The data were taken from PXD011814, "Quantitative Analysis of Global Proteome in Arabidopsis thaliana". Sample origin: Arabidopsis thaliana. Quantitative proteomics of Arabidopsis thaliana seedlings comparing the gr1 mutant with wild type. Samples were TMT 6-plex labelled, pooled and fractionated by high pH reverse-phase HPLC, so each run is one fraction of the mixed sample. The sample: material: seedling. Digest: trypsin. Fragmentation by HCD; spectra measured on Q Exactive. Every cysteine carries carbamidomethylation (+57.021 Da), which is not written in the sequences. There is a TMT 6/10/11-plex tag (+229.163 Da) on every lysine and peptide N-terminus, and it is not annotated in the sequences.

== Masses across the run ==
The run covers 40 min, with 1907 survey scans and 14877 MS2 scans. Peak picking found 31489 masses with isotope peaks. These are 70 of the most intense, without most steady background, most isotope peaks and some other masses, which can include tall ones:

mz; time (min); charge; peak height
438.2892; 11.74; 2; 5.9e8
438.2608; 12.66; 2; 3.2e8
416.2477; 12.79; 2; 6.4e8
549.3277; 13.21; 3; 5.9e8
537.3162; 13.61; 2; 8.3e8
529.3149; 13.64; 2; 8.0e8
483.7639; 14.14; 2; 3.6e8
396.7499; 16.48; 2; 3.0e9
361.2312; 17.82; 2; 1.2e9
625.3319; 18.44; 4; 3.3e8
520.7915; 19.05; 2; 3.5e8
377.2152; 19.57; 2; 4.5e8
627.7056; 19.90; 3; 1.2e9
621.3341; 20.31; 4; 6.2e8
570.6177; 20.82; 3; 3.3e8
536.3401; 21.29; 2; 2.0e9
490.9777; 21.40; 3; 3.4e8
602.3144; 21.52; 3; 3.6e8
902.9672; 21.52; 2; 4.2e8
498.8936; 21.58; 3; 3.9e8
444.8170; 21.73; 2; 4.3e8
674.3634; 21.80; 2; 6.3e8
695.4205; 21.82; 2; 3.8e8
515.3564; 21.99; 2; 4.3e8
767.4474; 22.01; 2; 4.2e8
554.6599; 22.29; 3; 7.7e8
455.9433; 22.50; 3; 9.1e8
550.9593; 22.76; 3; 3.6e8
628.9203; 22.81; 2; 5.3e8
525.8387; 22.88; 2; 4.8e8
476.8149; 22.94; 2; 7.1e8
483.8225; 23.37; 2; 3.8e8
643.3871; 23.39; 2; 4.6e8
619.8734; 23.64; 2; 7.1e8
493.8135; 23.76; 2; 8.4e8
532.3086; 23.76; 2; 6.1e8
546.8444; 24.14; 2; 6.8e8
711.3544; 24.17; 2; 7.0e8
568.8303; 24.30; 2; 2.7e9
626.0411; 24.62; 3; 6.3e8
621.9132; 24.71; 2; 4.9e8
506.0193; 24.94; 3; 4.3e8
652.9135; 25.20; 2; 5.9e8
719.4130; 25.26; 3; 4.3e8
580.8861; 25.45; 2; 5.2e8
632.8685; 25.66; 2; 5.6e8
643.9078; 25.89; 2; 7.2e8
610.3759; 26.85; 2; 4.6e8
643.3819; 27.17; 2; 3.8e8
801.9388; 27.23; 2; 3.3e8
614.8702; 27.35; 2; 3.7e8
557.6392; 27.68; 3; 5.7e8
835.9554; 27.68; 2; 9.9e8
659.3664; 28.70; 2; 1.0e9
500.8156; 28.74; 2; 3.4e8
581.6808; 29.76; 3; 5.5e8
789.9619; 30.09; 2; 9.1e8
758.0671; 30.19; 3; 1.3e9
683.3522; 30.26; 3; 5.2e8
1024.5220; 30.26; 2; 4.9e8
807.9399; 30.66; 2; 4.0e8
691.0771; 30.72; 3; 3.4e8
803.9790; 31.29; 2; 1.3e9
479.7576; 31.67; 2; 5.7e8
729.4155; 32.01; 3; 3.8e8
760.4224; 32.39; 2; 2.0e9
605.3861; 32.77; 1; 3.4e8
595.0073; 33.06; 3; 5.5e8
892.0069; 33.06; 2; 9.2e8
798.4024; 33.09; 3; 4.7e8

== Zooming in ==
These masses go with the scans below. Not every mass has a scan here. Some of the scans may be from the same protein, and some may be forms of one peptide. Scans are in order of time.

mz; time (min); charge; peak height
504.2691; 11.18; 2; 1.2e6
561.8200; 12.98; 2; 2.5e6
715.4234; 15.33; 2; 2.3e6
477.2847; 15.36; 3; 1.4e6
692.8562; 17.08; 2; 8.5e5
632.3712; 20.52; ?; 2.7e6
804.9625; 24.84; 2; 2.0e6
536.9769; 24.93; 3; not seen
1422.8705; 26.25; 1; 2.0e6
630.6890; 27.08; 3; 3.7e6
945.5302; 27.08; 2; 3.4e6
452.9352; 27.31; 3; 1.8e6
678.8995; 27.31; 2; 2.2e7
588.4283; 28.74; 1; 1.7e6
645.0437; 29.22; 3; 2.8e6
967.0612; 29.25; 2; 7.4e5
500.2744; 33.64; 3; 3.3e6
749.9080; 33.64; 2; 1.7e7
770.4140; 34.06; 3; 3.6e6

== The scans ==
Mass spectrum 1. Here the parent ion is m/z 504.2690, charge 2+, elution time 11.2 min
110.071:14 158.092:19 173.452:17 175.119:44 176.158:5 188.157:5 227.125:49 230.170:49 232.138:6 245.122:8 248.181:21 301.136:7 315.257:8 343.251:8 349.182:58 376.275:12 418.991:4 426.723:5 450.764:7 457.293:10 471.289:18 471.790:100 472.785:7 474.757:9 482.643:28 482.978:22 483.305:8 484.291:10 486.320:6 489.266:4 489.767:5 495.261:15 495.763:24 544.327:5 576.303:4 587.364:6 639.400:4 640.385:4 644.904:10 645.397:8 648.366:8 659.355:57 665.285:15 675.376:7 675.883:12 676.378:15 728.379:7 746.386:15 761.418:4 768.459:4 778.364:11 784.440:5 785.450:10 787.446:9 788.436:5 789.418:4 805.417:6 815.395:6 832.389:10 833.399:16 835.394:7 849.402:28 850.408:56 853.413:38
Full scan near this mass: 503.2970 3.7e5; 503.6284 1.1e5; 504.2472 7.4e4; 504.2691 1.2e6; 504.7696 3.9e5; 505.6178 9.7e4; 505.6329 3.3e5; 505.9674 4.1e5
Potential peptides:
- LNSDSSR | 70%
Protein: Tetratricopeptide repeat (TPR)-like superfamily protein (TPR8, F4JG03), if the peptide is right
Marked peaks: 175.12 y1 | 349.18 y3 | 665.29 y6 | 343.25 b1 | 457.29 b2 | 544.33 b3 | 659.36 b4 | 746.39 b5 | 158.09 y1-NH3 | 245.12 y2-NH3 | 728.38 b5-H2O | 315.26 a1 | 495.26 p-H2O²⁺ | 230.17 cleaved tag

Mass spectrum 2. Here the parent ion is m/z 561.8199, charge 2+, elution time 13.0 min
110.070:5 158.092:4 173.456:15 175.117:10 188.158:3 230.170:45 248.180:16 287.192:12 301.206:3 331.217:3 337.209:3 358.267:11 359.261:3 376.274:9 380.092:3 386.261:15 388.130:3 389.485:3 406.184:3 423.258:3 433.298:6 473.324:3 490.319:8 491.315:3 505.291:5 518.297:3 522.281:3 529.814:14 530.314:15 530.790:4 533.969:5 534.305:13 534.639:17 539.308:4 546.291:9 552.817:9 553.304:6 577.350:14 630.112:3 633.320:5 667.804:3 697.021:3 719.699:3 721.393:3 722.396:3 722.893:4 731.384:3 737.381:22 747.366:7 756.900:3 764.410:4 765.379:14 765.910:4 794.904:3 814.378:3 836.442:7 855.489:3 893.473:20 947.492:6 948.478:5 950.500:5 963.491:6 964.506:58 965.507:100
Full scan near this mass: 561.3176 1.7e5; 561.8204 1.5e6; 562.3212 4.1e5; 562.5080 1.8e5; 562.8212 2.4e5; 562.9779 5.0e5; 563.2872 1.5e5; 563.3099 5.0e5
Potential peptides:
- GVCSGGK | 99%
Protein: Subtilisin-like protease SBT4.12 (SBT4.12, Q8L7D2) (or a close relative)
Marked peaks: 376.27 y1 | 433.30 y2 | 490.32 y3 | 577.35 y4 | 737.38 y5 | 287.19 b1 | 386.26 b2 | 546.29 b3 | 633.32 b4 | 747.37 b6 | 358.27 a2 | 518.30 a3 | 552.82 p-H2O²⁺ | 553.30 p-NH3²⁺ | 230.17 cleaved tag

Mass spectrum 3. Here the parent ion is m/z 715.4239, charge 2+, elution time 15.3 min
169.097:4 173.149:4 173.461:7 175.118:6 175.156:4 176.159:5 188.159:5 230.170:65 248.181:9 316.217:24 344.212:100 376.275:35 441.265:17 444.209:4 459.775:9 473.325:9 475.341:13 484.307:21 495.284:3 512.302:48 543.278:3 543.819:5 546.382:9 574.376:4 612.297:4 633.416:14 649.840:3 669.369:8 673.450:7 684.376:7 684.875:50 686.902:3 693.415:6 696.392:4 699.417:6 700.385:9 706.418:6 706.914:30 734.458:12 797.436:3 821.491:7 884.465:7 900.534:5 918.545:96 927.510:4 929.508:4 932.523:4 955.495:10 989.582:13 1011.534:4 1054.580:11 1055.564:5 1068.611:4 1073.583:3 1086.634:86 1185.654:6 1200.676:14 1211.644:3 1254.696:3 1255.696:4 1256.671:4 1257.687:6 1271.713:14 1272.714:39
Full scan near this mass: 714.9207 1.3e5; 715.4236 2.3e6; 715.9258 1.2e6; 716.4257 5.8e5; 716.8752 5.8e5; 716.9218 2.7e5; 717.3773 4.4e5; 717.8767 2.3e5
Potential peptides:
- NPAPSTSAVK | 99%
Protein: Serine/threonine-protein kinase SRK2G (SRK2G, P43292)
Marked peaks: 376.28 y1 | 475.34 y2 | 546.38 y3 | 633.42 y4 | 734.46 y5 | 821.49 y6 | 918.55 y7 | 459.78 y7²⁺ | 989.58 y8 | 1086.63 y9 | 543.82 y9²⁺ | 344.21 b1 | 441.27 b2 | 512.30 b3 | 696.39 b5 | 797.44 b6 | 884.47 b7 | 955.50 b8 | 1054.58 b9 | 900.53 y7-H2O | 316.22 a1 | 484.31 a3 | 927.51 a8 | 706.42 p-H2O²⁺ | 706.91 p-NH3²⁺ | 169.10 int PA | 444.21 int PSTSA | 543.28 int PSTSAV | 230.17 cleaved tag

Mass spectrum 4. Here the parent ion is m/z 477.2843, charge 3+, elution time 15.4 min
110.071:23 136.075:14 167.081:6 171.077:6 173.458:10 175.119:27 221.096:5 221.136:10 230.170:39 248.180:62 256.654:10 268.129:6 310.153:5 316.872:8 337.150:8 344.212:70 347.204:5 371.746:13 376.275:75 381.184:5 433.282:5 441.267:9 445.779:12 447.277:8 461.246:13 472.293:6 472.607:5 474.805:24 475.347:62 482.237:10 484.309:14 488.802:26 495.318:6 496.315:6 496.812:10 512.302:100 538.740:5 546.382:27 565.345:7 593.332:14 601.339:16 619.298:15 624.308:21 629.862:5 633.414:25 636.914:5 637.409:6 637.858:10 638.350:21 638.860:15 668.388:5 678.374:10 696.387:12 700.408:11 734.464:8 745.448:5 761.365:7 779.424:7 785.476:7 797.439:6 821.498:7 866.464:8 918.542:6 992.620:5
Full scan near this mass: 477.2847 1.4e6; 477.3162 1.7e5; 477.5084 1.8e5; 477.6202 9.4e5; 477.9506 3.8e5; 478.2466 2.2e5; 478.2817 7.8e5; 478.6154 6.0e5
Same neutral mass as scan 3, at another charge and at about the same time. Shared peaks include that scan's b6, y1, y2, y3, y4, y5, y6 and y7.
Potential peptides:
- NPAPSTSAVK | 99%
Protein: Serine/threonine-protein kinase SRK2G (SRK2G, P43292)
Marked peaks: 376.28 y1 | 475.35 y2 | 546.38 y3 | 633.41 y4 | 734.46 y5 | 821.50 y6 | 918.54 y7 | 344.21 b1 | 441.27 b2 | 512.30 b3 | 696.39 b5 | 797.44 b6 | 678.37 b5-H2O | 779.42 b6-H2O | 866.46 b7-H2O | 484.31 a3 | 230.17 cleaved tag

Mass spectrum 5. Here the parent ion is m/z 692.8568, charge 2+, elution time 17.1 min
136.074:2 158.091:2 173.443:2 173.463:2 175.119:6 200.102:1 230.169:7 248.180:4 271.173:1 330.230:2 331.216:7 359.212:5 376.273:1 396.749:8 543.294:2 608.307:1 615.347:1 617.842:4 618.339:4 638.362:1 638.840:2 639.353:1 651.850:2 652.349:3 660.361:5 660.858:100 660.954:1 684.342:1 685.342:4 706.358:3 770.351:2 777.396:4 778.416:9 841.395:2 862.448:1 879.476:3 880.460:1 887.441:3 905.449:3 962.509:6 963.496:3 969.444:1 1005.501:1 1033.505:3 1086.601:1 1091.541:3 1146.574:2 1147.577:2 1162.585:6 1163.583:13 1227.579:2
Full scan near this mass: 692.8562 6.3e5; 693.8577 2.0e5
Potential peptides:
- EM(ox)TYAQQLR | 99%
Protein: hypothetical protein (AT9943_LOCUS11343, A0A7G2EMF1)
Marked peaks: 175.12 y1 | 615.35 y5 | 778.42 y6 | 879.48 y7 | 359.21 b1 | 770.35 b4 | 841.40 b5 | 969.44 b6 | 158.09 y1-NH3 | 271.17 y2-NH3 | 862.45 y7-NH3 | 543.29 b3-CH4SO | 706.36 b4-CH4SO | 777.40 b5-CH4SO | 905.45 b6-CH4SO | 1033.51 b7-CH4SO | 331.22 a1 | 660.86 p-CH4SO²⁺ | 684.34 p-NH3²⁺ | 136.07 Y immonium | 230.17 cleaved tag

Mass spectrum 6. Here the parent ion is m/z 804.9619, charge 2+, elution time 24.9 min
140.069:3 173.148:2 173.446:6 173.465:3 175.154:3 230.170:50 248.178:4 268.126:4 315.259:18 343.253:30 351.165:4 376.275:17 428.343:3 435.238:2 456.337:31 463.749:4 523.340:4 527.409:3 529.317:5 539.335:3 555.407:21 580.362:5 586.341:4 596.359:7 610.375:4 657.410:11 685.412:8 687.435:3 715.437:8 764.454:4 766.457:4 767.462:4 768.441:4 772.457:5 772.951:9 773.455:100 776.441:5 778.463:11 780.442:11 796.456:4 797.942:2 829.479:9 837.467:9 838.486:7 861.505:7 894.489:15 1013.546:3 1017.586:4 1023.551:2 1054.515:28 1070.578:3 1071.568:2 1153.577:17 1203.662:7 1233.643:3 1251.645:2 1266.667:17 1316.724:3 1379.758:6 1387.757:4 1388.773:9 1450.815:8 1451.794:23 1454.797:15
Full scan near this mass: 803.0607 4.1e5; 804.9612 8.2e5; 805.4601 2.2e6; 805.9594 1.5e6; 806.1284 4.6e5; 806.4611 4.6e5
Potential peptides:
- ILVCGGPSGYK | 99%
Protein: Subtilisin-like protease SBT4.12 (SBT4.12, Q8L7D2)
Marked peaks: 376.28 y1 | 539.34 y2 | 596.36 y3 | 780.44 y5 | 837.47 y6 | 894.49 y7 | 1054.52 y8 | 1153.58 y9 | 1266.67 y10 | 343.25 b1 | 456.34 b2 | 555.41 b3 | 715.44 b4 | 772.46 b5 | 829.48 b6 | 1070.58 b9 | 1233.64 b10 | 315.26 a1 | 428.34 a2 | 527.41 a3 | 687.44 a4 | 796.46 p-NH3²⁺ | 230.17 cleaved tag

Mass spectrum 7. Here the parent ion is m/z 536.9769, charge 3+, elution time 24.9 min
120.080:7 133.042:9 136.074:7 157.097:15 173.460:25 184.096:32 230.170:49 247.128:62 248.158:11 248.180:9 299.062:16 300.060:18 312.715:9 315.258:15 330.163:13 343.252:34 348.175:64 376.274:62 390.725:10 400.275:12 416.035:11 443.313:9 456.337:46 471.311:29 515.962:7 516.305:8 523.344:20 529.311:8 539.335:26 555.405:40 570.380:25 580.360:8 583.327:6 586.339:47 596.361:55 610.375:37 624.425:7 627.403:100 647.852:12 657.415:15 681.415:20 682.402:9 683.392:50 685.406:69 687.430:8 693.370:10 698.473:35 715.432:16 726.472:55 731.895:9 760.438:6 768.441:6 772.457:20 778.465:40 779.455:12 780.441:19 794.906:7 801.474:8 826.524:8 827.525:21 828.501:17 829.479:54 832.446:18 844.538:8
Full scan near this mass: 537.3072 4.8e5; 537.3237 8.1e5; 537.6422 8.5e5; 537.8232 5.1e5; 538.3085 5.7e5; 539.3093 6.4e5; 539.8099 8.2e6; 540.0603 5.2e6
The same neutral mass as scan 6, at another charge and at about the same time. Shared peaks include that scan's b3, b4, b5, b6, y1, y2, y3 and y5.
Potential peptides:
- ILVCGGPSGYK | 99%
Protein: Subtilisin-like protease SBT4.12 (SBT4.12, Q8L7D2)
Marked peaks: 376.27 y1 | 539.34 y2 | 596.36 y3 | 683.39 y4 | 780.44 y5 | 390.73 y5²⁺ | 343.25 b1 | 456.34 b2 | 555.41 b3 | 715.43 b4 | 772.46 b5 | 829.48 b6 | 315.26 a1 | 133.04 C(cam) immonium | 136.07 Y immonium | 230.17 cleaved tag

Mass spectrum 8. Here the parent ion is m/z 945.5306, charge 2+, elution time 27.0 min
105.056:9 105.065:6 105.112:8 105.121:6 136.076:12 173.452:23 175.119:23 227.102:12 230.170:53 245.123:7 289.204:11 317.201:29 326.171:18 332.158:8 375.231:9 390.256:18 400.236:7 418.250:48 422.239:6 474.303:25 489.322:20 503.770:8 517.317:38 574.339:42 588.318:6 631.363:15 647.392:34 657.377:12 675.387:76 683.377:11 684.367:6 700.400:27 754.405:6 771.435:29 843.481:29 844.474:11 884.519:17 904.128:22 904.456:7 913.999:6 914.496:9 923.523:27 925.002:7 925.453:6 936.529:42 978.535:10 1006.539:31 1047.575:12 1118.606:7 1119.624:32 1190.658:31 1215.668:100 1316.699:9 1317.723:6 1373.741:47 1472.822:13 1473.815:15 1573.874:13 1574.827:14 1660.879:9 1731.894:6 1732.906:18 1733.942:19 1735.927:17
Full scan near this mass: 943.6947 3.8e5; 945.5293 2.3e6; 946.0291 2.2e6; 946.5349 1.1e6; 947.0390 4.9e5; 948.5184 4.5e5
Potential peptides:
- STVGTPAYIAPEVLSR | 99%
Protein: Serine/threonine-protein kinase SRK2G (SRK2G, P43292) (or a close relative)
Marked peaks: 175.12 y1 | 375.23 y3 | 474.30 y4 | 700.40 y6 | 771.44 y7 | 884.52 y8 | 1047.58 y9 | 1215.67 y11 | 1373.74 y13 | 1472.82 y14 | 317.20 b1 | 418.25 b2 | 517.32 b3 | 574.34 b4 | 675.39 b5 | 843.48 b7 | 1006.54 b8 | 1119.62 b9 | 1190.66 b10 | 245.12 y2-NH3 | 683.38 y6-NH3 | 754.41 y7-NH3 | 400.24 b2-H2O | 657.38 b5-H2O | 289.20 a1 | 390.26 a2 | 489.32 a3 | 647.39 a5 | 936.53 p-H2O²⁺ | 227.10 int PE | 326.17 int PEV | 332.16 int PAY | 136.08 Y immonium | 230.17 cleaved tag | 1473.82 y14+i

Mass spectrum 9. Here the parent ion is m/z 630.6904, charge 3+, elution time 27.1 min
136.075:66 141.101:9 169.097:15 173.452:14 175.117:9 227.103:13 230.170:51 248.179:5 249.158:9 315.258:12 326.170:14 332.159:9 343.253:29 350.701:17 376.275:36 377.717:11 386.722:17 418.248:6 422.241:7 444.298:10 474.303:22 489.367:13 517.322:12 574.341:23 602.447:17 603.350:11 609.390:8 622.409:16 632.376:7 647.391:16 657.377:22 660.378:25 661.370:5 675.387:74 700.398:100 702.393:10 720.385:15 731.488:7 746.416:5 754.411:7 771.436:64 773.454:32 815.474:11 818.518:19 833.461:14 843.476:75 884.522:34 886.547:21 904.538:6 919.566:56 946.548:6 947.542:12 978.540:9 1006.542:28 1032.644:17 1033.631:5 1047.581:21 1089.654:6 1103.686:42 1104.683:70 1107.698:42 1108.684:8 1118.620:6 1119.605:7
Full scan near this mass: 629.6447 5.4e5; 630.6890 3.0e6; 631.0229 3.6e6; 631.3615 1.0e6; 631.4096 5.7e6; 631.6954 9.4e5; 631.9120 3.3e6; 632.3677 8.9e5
Same neutral mass as scan 8, at another charge and at about the same time. Shared peaks include that scan's b7, b8, y1, y4, y6, y7, y8 and y9.
Potential peptides:
- STVGTPAYIAPEVLSR | 99%
Protein: Serine/threonine-protein kinase SRK2G (SRK2G, P43292) (or a close relative)
Marked peaks: 175.12 y1 | 474.30 y4 | 603.35 y5 | 700.40 y6 | 350.70 y6²⁺ | 771.44 y7 | 884.52 y8 | 1047.58 y9 | 1118.62 y10 | 418.25 b2 | 517.32 b3 | 574.34 b4 | 675.39 b5 | 843.48 b7 | 1006.54 b8 | 754.41 y7-NH3 | 657.38 b5-H2O | 647.39 a5 | 978.54 a8 | 141.10 int PA-CO | 169.10 int PA | 227.10 int PE | 326.17 int PEV | 332.16 int PAY | 136.08 Y immonium | 230.17 cleaved tag

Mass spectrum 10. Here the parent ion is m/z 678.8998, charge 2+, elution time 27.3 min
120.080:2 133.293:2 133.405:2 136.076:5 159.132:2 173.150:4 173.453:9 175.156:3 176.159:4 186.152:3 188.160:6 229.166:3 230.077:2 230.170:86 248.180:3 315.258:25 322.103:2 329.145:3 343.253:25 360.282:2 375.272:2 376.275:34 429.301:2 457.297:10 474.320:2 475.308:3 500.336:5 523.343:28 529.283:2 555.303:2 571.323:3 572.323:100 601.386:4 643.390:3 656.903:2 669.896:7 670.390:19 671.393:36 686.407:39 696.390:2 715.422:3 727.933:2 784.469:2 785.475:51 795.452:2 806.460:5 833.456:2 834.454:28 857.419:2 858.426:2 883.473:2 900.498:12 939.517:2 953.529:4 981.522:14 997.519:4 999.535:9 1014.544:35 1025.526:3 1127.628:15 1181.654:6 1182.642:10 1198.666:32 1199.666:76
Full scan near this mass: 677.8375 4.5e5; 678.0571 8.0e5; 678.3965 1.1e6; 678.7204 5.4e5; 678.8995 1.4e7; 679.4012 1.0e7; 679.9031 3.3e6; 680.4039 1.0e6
Potential peptides:
- INDVYFK | 99%
Protein: Eukaryotic translation initiation factor isoform 4G-1 (EIF(ISO)4G1, Q93ZT6)
Marked peaks: 376.28 y1 | 523.34 y2 | 686.41 y3 | 785.48 y4 | 900.50 y5 | 1014.54 y6 | 343.25 b1 | 457.30 b2 | 572.32 b3 | 671.39 b4 | 834.45 b5 | 981.52 b6 | 883.47 y5-NH3 | 997.52 y6-NH3 | 315.26 a1 | 429.30 a2 | 806.46 a5 | 953.53 a6 | 669.90 p-H2O²⁺ | 670.39 p-NH3²⁺ | 230.08 int ND | 329.15 int NDV | 120.08 F immonium | 136.08 Y immonium | 230.17 cleaved tag

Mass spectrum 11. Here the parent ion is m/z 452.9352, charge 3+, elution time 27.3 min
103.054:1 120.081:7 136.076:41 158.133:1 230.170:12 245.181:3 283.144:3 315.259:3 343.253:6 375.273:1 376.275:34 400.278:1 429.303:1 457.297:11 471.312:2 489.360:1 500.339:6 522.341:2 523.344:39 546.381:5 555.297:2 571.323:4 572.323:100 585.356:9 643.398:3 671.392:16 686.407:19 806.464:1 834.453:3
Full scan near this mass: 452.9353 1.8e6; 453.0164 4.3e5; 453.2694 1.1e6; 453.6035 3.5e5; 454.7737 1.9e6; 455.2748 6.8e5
Same neutral mass as scan 10, at another charge and at about the same time. Recurring here: that scan's b1, b2, b3, b4, b5, y1, y2 and y3.
Potential peptides:
- INDVYFK | 99%
Protein: Eukaryotic translation initiation factor isoform 4G-1 (EIF(ISO)4G1, Q93ZT6)
Marked peaks: 376.28 y1 | 523.34 y2 | 686.41 y3 | 343.25 b1 | 457.30 b2 | 572.32 b3 | 671.39 b4 | 834.45 b5 | 555.30 b3-NH3 | 315.26 a1 | 429.30 a2 | 643.40 a4 | 806.46 a5 | 120.08 F immonium | 136.08 Y immonium | 230.17 cleaved tag

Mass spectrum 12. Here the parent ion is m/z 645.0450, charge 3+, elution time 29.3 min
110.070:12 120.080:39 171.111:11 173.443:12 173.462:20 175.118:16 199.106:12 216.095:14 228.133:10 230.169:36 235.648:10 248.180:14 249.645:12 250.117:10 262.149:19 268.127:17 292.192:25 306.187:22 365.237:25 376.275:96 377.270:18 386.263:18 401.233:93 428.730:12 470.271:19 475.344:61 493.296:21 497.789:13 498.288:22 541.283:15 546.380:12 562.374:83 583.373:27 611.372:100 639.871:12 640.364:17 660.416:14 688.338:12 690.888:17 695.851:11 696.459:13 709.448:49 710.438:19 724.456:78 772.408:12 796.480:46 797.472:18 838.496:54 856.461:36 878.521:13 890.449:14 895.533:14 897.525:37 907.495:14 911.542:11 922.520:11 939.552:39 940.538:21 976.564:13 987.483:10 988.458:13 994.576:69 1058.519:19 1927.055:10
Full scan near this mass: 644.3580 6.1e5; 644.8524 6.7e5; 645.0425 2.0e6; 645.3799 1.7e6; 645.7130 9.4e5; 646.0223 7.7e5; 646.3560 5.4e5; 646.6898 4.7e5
Potential peptides:
- GNPLLNTPTSFSVK | 99%
Protein: Uncharacterized protein (Q8LD33)
Marked peaks: 376.28 y1 | 475.34 y2 | 562.37 y3 | 709.45 y4 | 796.48 y5 | 897.53 y6 | 994.58 y7 | 497.79 y7²⁺ | 401.23 b2 | 498.29 b3 | 611.37 b4 | 724.46 b5 | 838.50 b6 | 939.55 b7 | 976.56 y7-H2O | 922.52 b7-NH3 | 583.37 a4 | 696.46 a5 | 171.11 int TP-CO | 199.11 int TP | 228.13 int LN | 120.08 F immonium | 230.17 cleaved tag

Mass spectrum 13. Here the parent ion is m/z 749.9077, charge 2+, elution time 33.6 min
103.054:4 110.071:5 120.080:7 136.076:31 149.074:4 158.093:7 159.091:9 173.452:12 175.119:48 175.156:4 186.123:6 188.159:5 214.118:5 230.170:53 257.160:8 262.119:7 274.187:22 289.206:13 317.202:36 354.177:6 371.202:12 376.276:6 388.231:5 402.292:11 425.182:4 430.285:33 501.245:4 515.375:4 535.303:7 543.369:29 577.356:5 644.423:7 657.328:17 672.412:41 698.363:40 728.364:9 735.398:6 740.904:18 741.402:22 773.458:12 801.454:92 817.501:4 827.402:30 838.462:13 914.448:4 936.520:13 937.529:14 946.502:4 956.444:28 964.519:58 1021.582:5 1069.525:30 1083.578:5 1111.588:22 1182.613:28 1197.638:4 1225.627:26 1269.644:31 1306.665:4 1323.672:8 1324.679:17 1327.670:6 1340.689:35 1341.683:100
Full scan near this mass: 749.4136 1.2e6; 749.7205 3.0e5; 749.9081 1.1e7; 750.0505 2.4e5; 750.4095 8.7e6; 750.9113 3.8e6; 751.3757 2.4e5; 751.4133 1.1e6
Potential peptides:
- SLLEEYFNVR | 99%
Protein: Eukaryotic translation initiation factor isoform 4G-1 (EIF(ISO)4G1, Q93ZT6)
Marked peaks: 175.12 y1 | 274.19 y2 | 388.23 y3 | 535.30 y4 | 698.36 y5 | 827.40 y6 | 956.44 y7 | 1069.53 y8 | 1182.61 y9 | 317.20 b1 | 430.29 b2 | 543.37 b3 | 672.41 b4 | 801.45 b5 | 964.52 b6 | 1111.59 b7 | 1225.63 b8 | 158.09 y1-NH3 | 257.16 y2-NH3 | 371.20 y3-NH3 | 946.50 b6-H2O | 289.21 a1 | 402.29 a2 | 515.38 a3 | 773.46 a5 | 936.52 a6 | 1197.64 a8 | 740.90 p-H2O²⁺ | 186.12 int NV-CO | 214.12 int NV | 262.12 int FN | 425.18 int YFN | 120.08 F immonium | 136.08 Y immonium | 230.17 cleaved tag | 741.40 p-H2O²⁺+i | 937.53 a6+i

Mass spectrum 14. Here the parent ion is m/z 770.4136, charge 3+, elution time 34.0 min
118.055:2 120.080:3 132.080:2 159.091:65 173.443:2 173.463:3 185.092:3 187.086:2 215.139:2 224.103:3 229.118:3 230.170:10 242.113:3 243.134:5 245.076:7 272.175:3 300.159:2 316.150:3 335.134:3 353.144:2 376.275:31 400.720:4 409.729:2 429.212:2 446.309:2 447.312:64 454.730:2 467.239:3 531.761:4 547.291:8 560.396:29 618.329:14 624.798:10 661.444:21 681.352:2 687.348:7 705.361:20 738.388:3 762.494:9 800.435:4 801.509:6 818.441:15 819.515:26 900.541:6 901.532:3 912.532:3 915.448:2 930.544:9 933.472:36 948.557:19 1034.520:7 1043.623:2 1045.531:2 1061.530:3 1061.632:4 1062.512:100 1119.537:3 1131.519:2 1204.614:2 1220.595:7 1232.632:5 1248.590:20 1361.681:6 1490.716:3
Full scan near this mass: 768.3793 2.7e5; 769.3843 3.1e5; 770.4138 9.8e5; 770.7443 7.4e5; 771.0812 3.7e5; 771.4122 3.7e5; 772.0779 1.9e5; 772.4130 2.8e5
Potential peptides:
- STEASLDEWLEGTTLAK | 99%
Protein: Translocon-associated protein subunit alpha (At2g21160, P45434)
Marked peaks: 376.28 y1 | 447.31 y2 | 560.40 y3 | 661.44 y4 | 762.49 y5 | 819.52 y6 | 948.56 y7 | 1061.63 y8 | 547.29 b3 | 618.33 b4 | 705.36 b5 | 818.44 b6 | 933.47 b7 | 1062.51 b8 | 1248.59 b9 | 1361.68 b10 | 1490.72 b11 | 801.51 y6-H2O | 930.54 y7-H2O | 1043.62 y8-H2O | 687.35 b5-H2O | 800.44 b6-H2O | 1034.52 a8 | 1220.60 a9 | 215.14 int TL | 229.12 int LD | 243.13 int LE | 245.08 int DE | 316.15 int SLD | 429.21 int EWL | 159.09 W immonium | 230.17 cleaved tag

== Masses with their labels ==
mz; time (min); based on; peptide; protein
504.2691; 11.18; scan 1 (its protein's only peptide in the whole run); LNSDSSR (uncertain); TPR8, if the peptide is right (rests on one peptide)
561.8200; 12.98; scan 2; GVCSGGK; SBT4.12 (or a close relative)
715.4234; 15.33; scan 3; NPAPSTSAVK; SRK2G
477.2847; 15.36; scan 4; NPAPSTSAVK; SRK2G
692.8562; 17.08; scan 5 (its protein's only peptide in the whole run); EM(ox)TYAQQLR; hypothetical protein (A0A7G2EMF1) (rests on one peptide)
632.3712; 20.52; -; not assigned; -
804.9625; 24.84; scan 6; ILVCGGPSGYK; SBT4.12
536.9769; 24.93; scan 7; ILVCGGPSGYK; SBT4.12
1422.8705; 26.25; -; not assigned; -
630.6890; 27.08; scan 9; STVGTPAYIAPEVLSR; SRK2G (or a close relative)
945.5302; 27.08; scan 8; STVGTPAYIAPEVLSR; SRK2G (or a close relative)
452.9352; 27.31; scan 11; INDVYFK; EIF(ISO)4G1
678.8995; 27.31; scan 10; INDVYFK; EIF(ISO)4G1
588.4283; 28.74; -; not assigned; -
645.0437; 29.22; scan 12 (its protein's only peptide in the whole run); GNPLLNTPTSFSVK; Uncharacterized protein (Q8LD33) (rests on one peptide)
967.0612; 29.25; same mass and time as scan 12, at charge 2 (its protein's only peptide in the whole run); GNPLLNTPTSFSVK; Uncharacterized protein (Q8LD33) (rests on one peptide)
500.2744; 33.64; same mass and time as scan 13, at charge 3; SLLEEYFNVR; EIF(ISO)4G1
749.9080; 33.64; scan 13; SLLEEYFNVR; EIF(ISO)4G1
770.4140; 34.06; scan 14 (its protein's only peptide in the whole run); STEASLDEWLEGTTLAK; At2g21160 (rests on one peptide)

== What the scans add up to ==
- Scans 2, 6 and 7: 2 peptides of Subtilisin-like protease SBT4.12 (SBT4.12, Q8L7D2). These scans cover residues 166-172 and 389-399 of its 736 residues. 1 of the peptides could also come from a close relative.
- Scans 3, 4, 8 and 9: 2 peptides of Serine/threonine-protein kinase SRK2G (SRK2G, P43292). These scans cover residues 158-173 and 300-309 of its 353 residues. 1 of the peptides could also come from a close relative.
- Scans 10, 11 and 13: 2 peptides of Eukaryotic translation initiation factor isoform 4G-1 (EIF(ISO)4G1, Q93ZT6). These scans cover residues 406-412 and 623-632 of its 780 residues.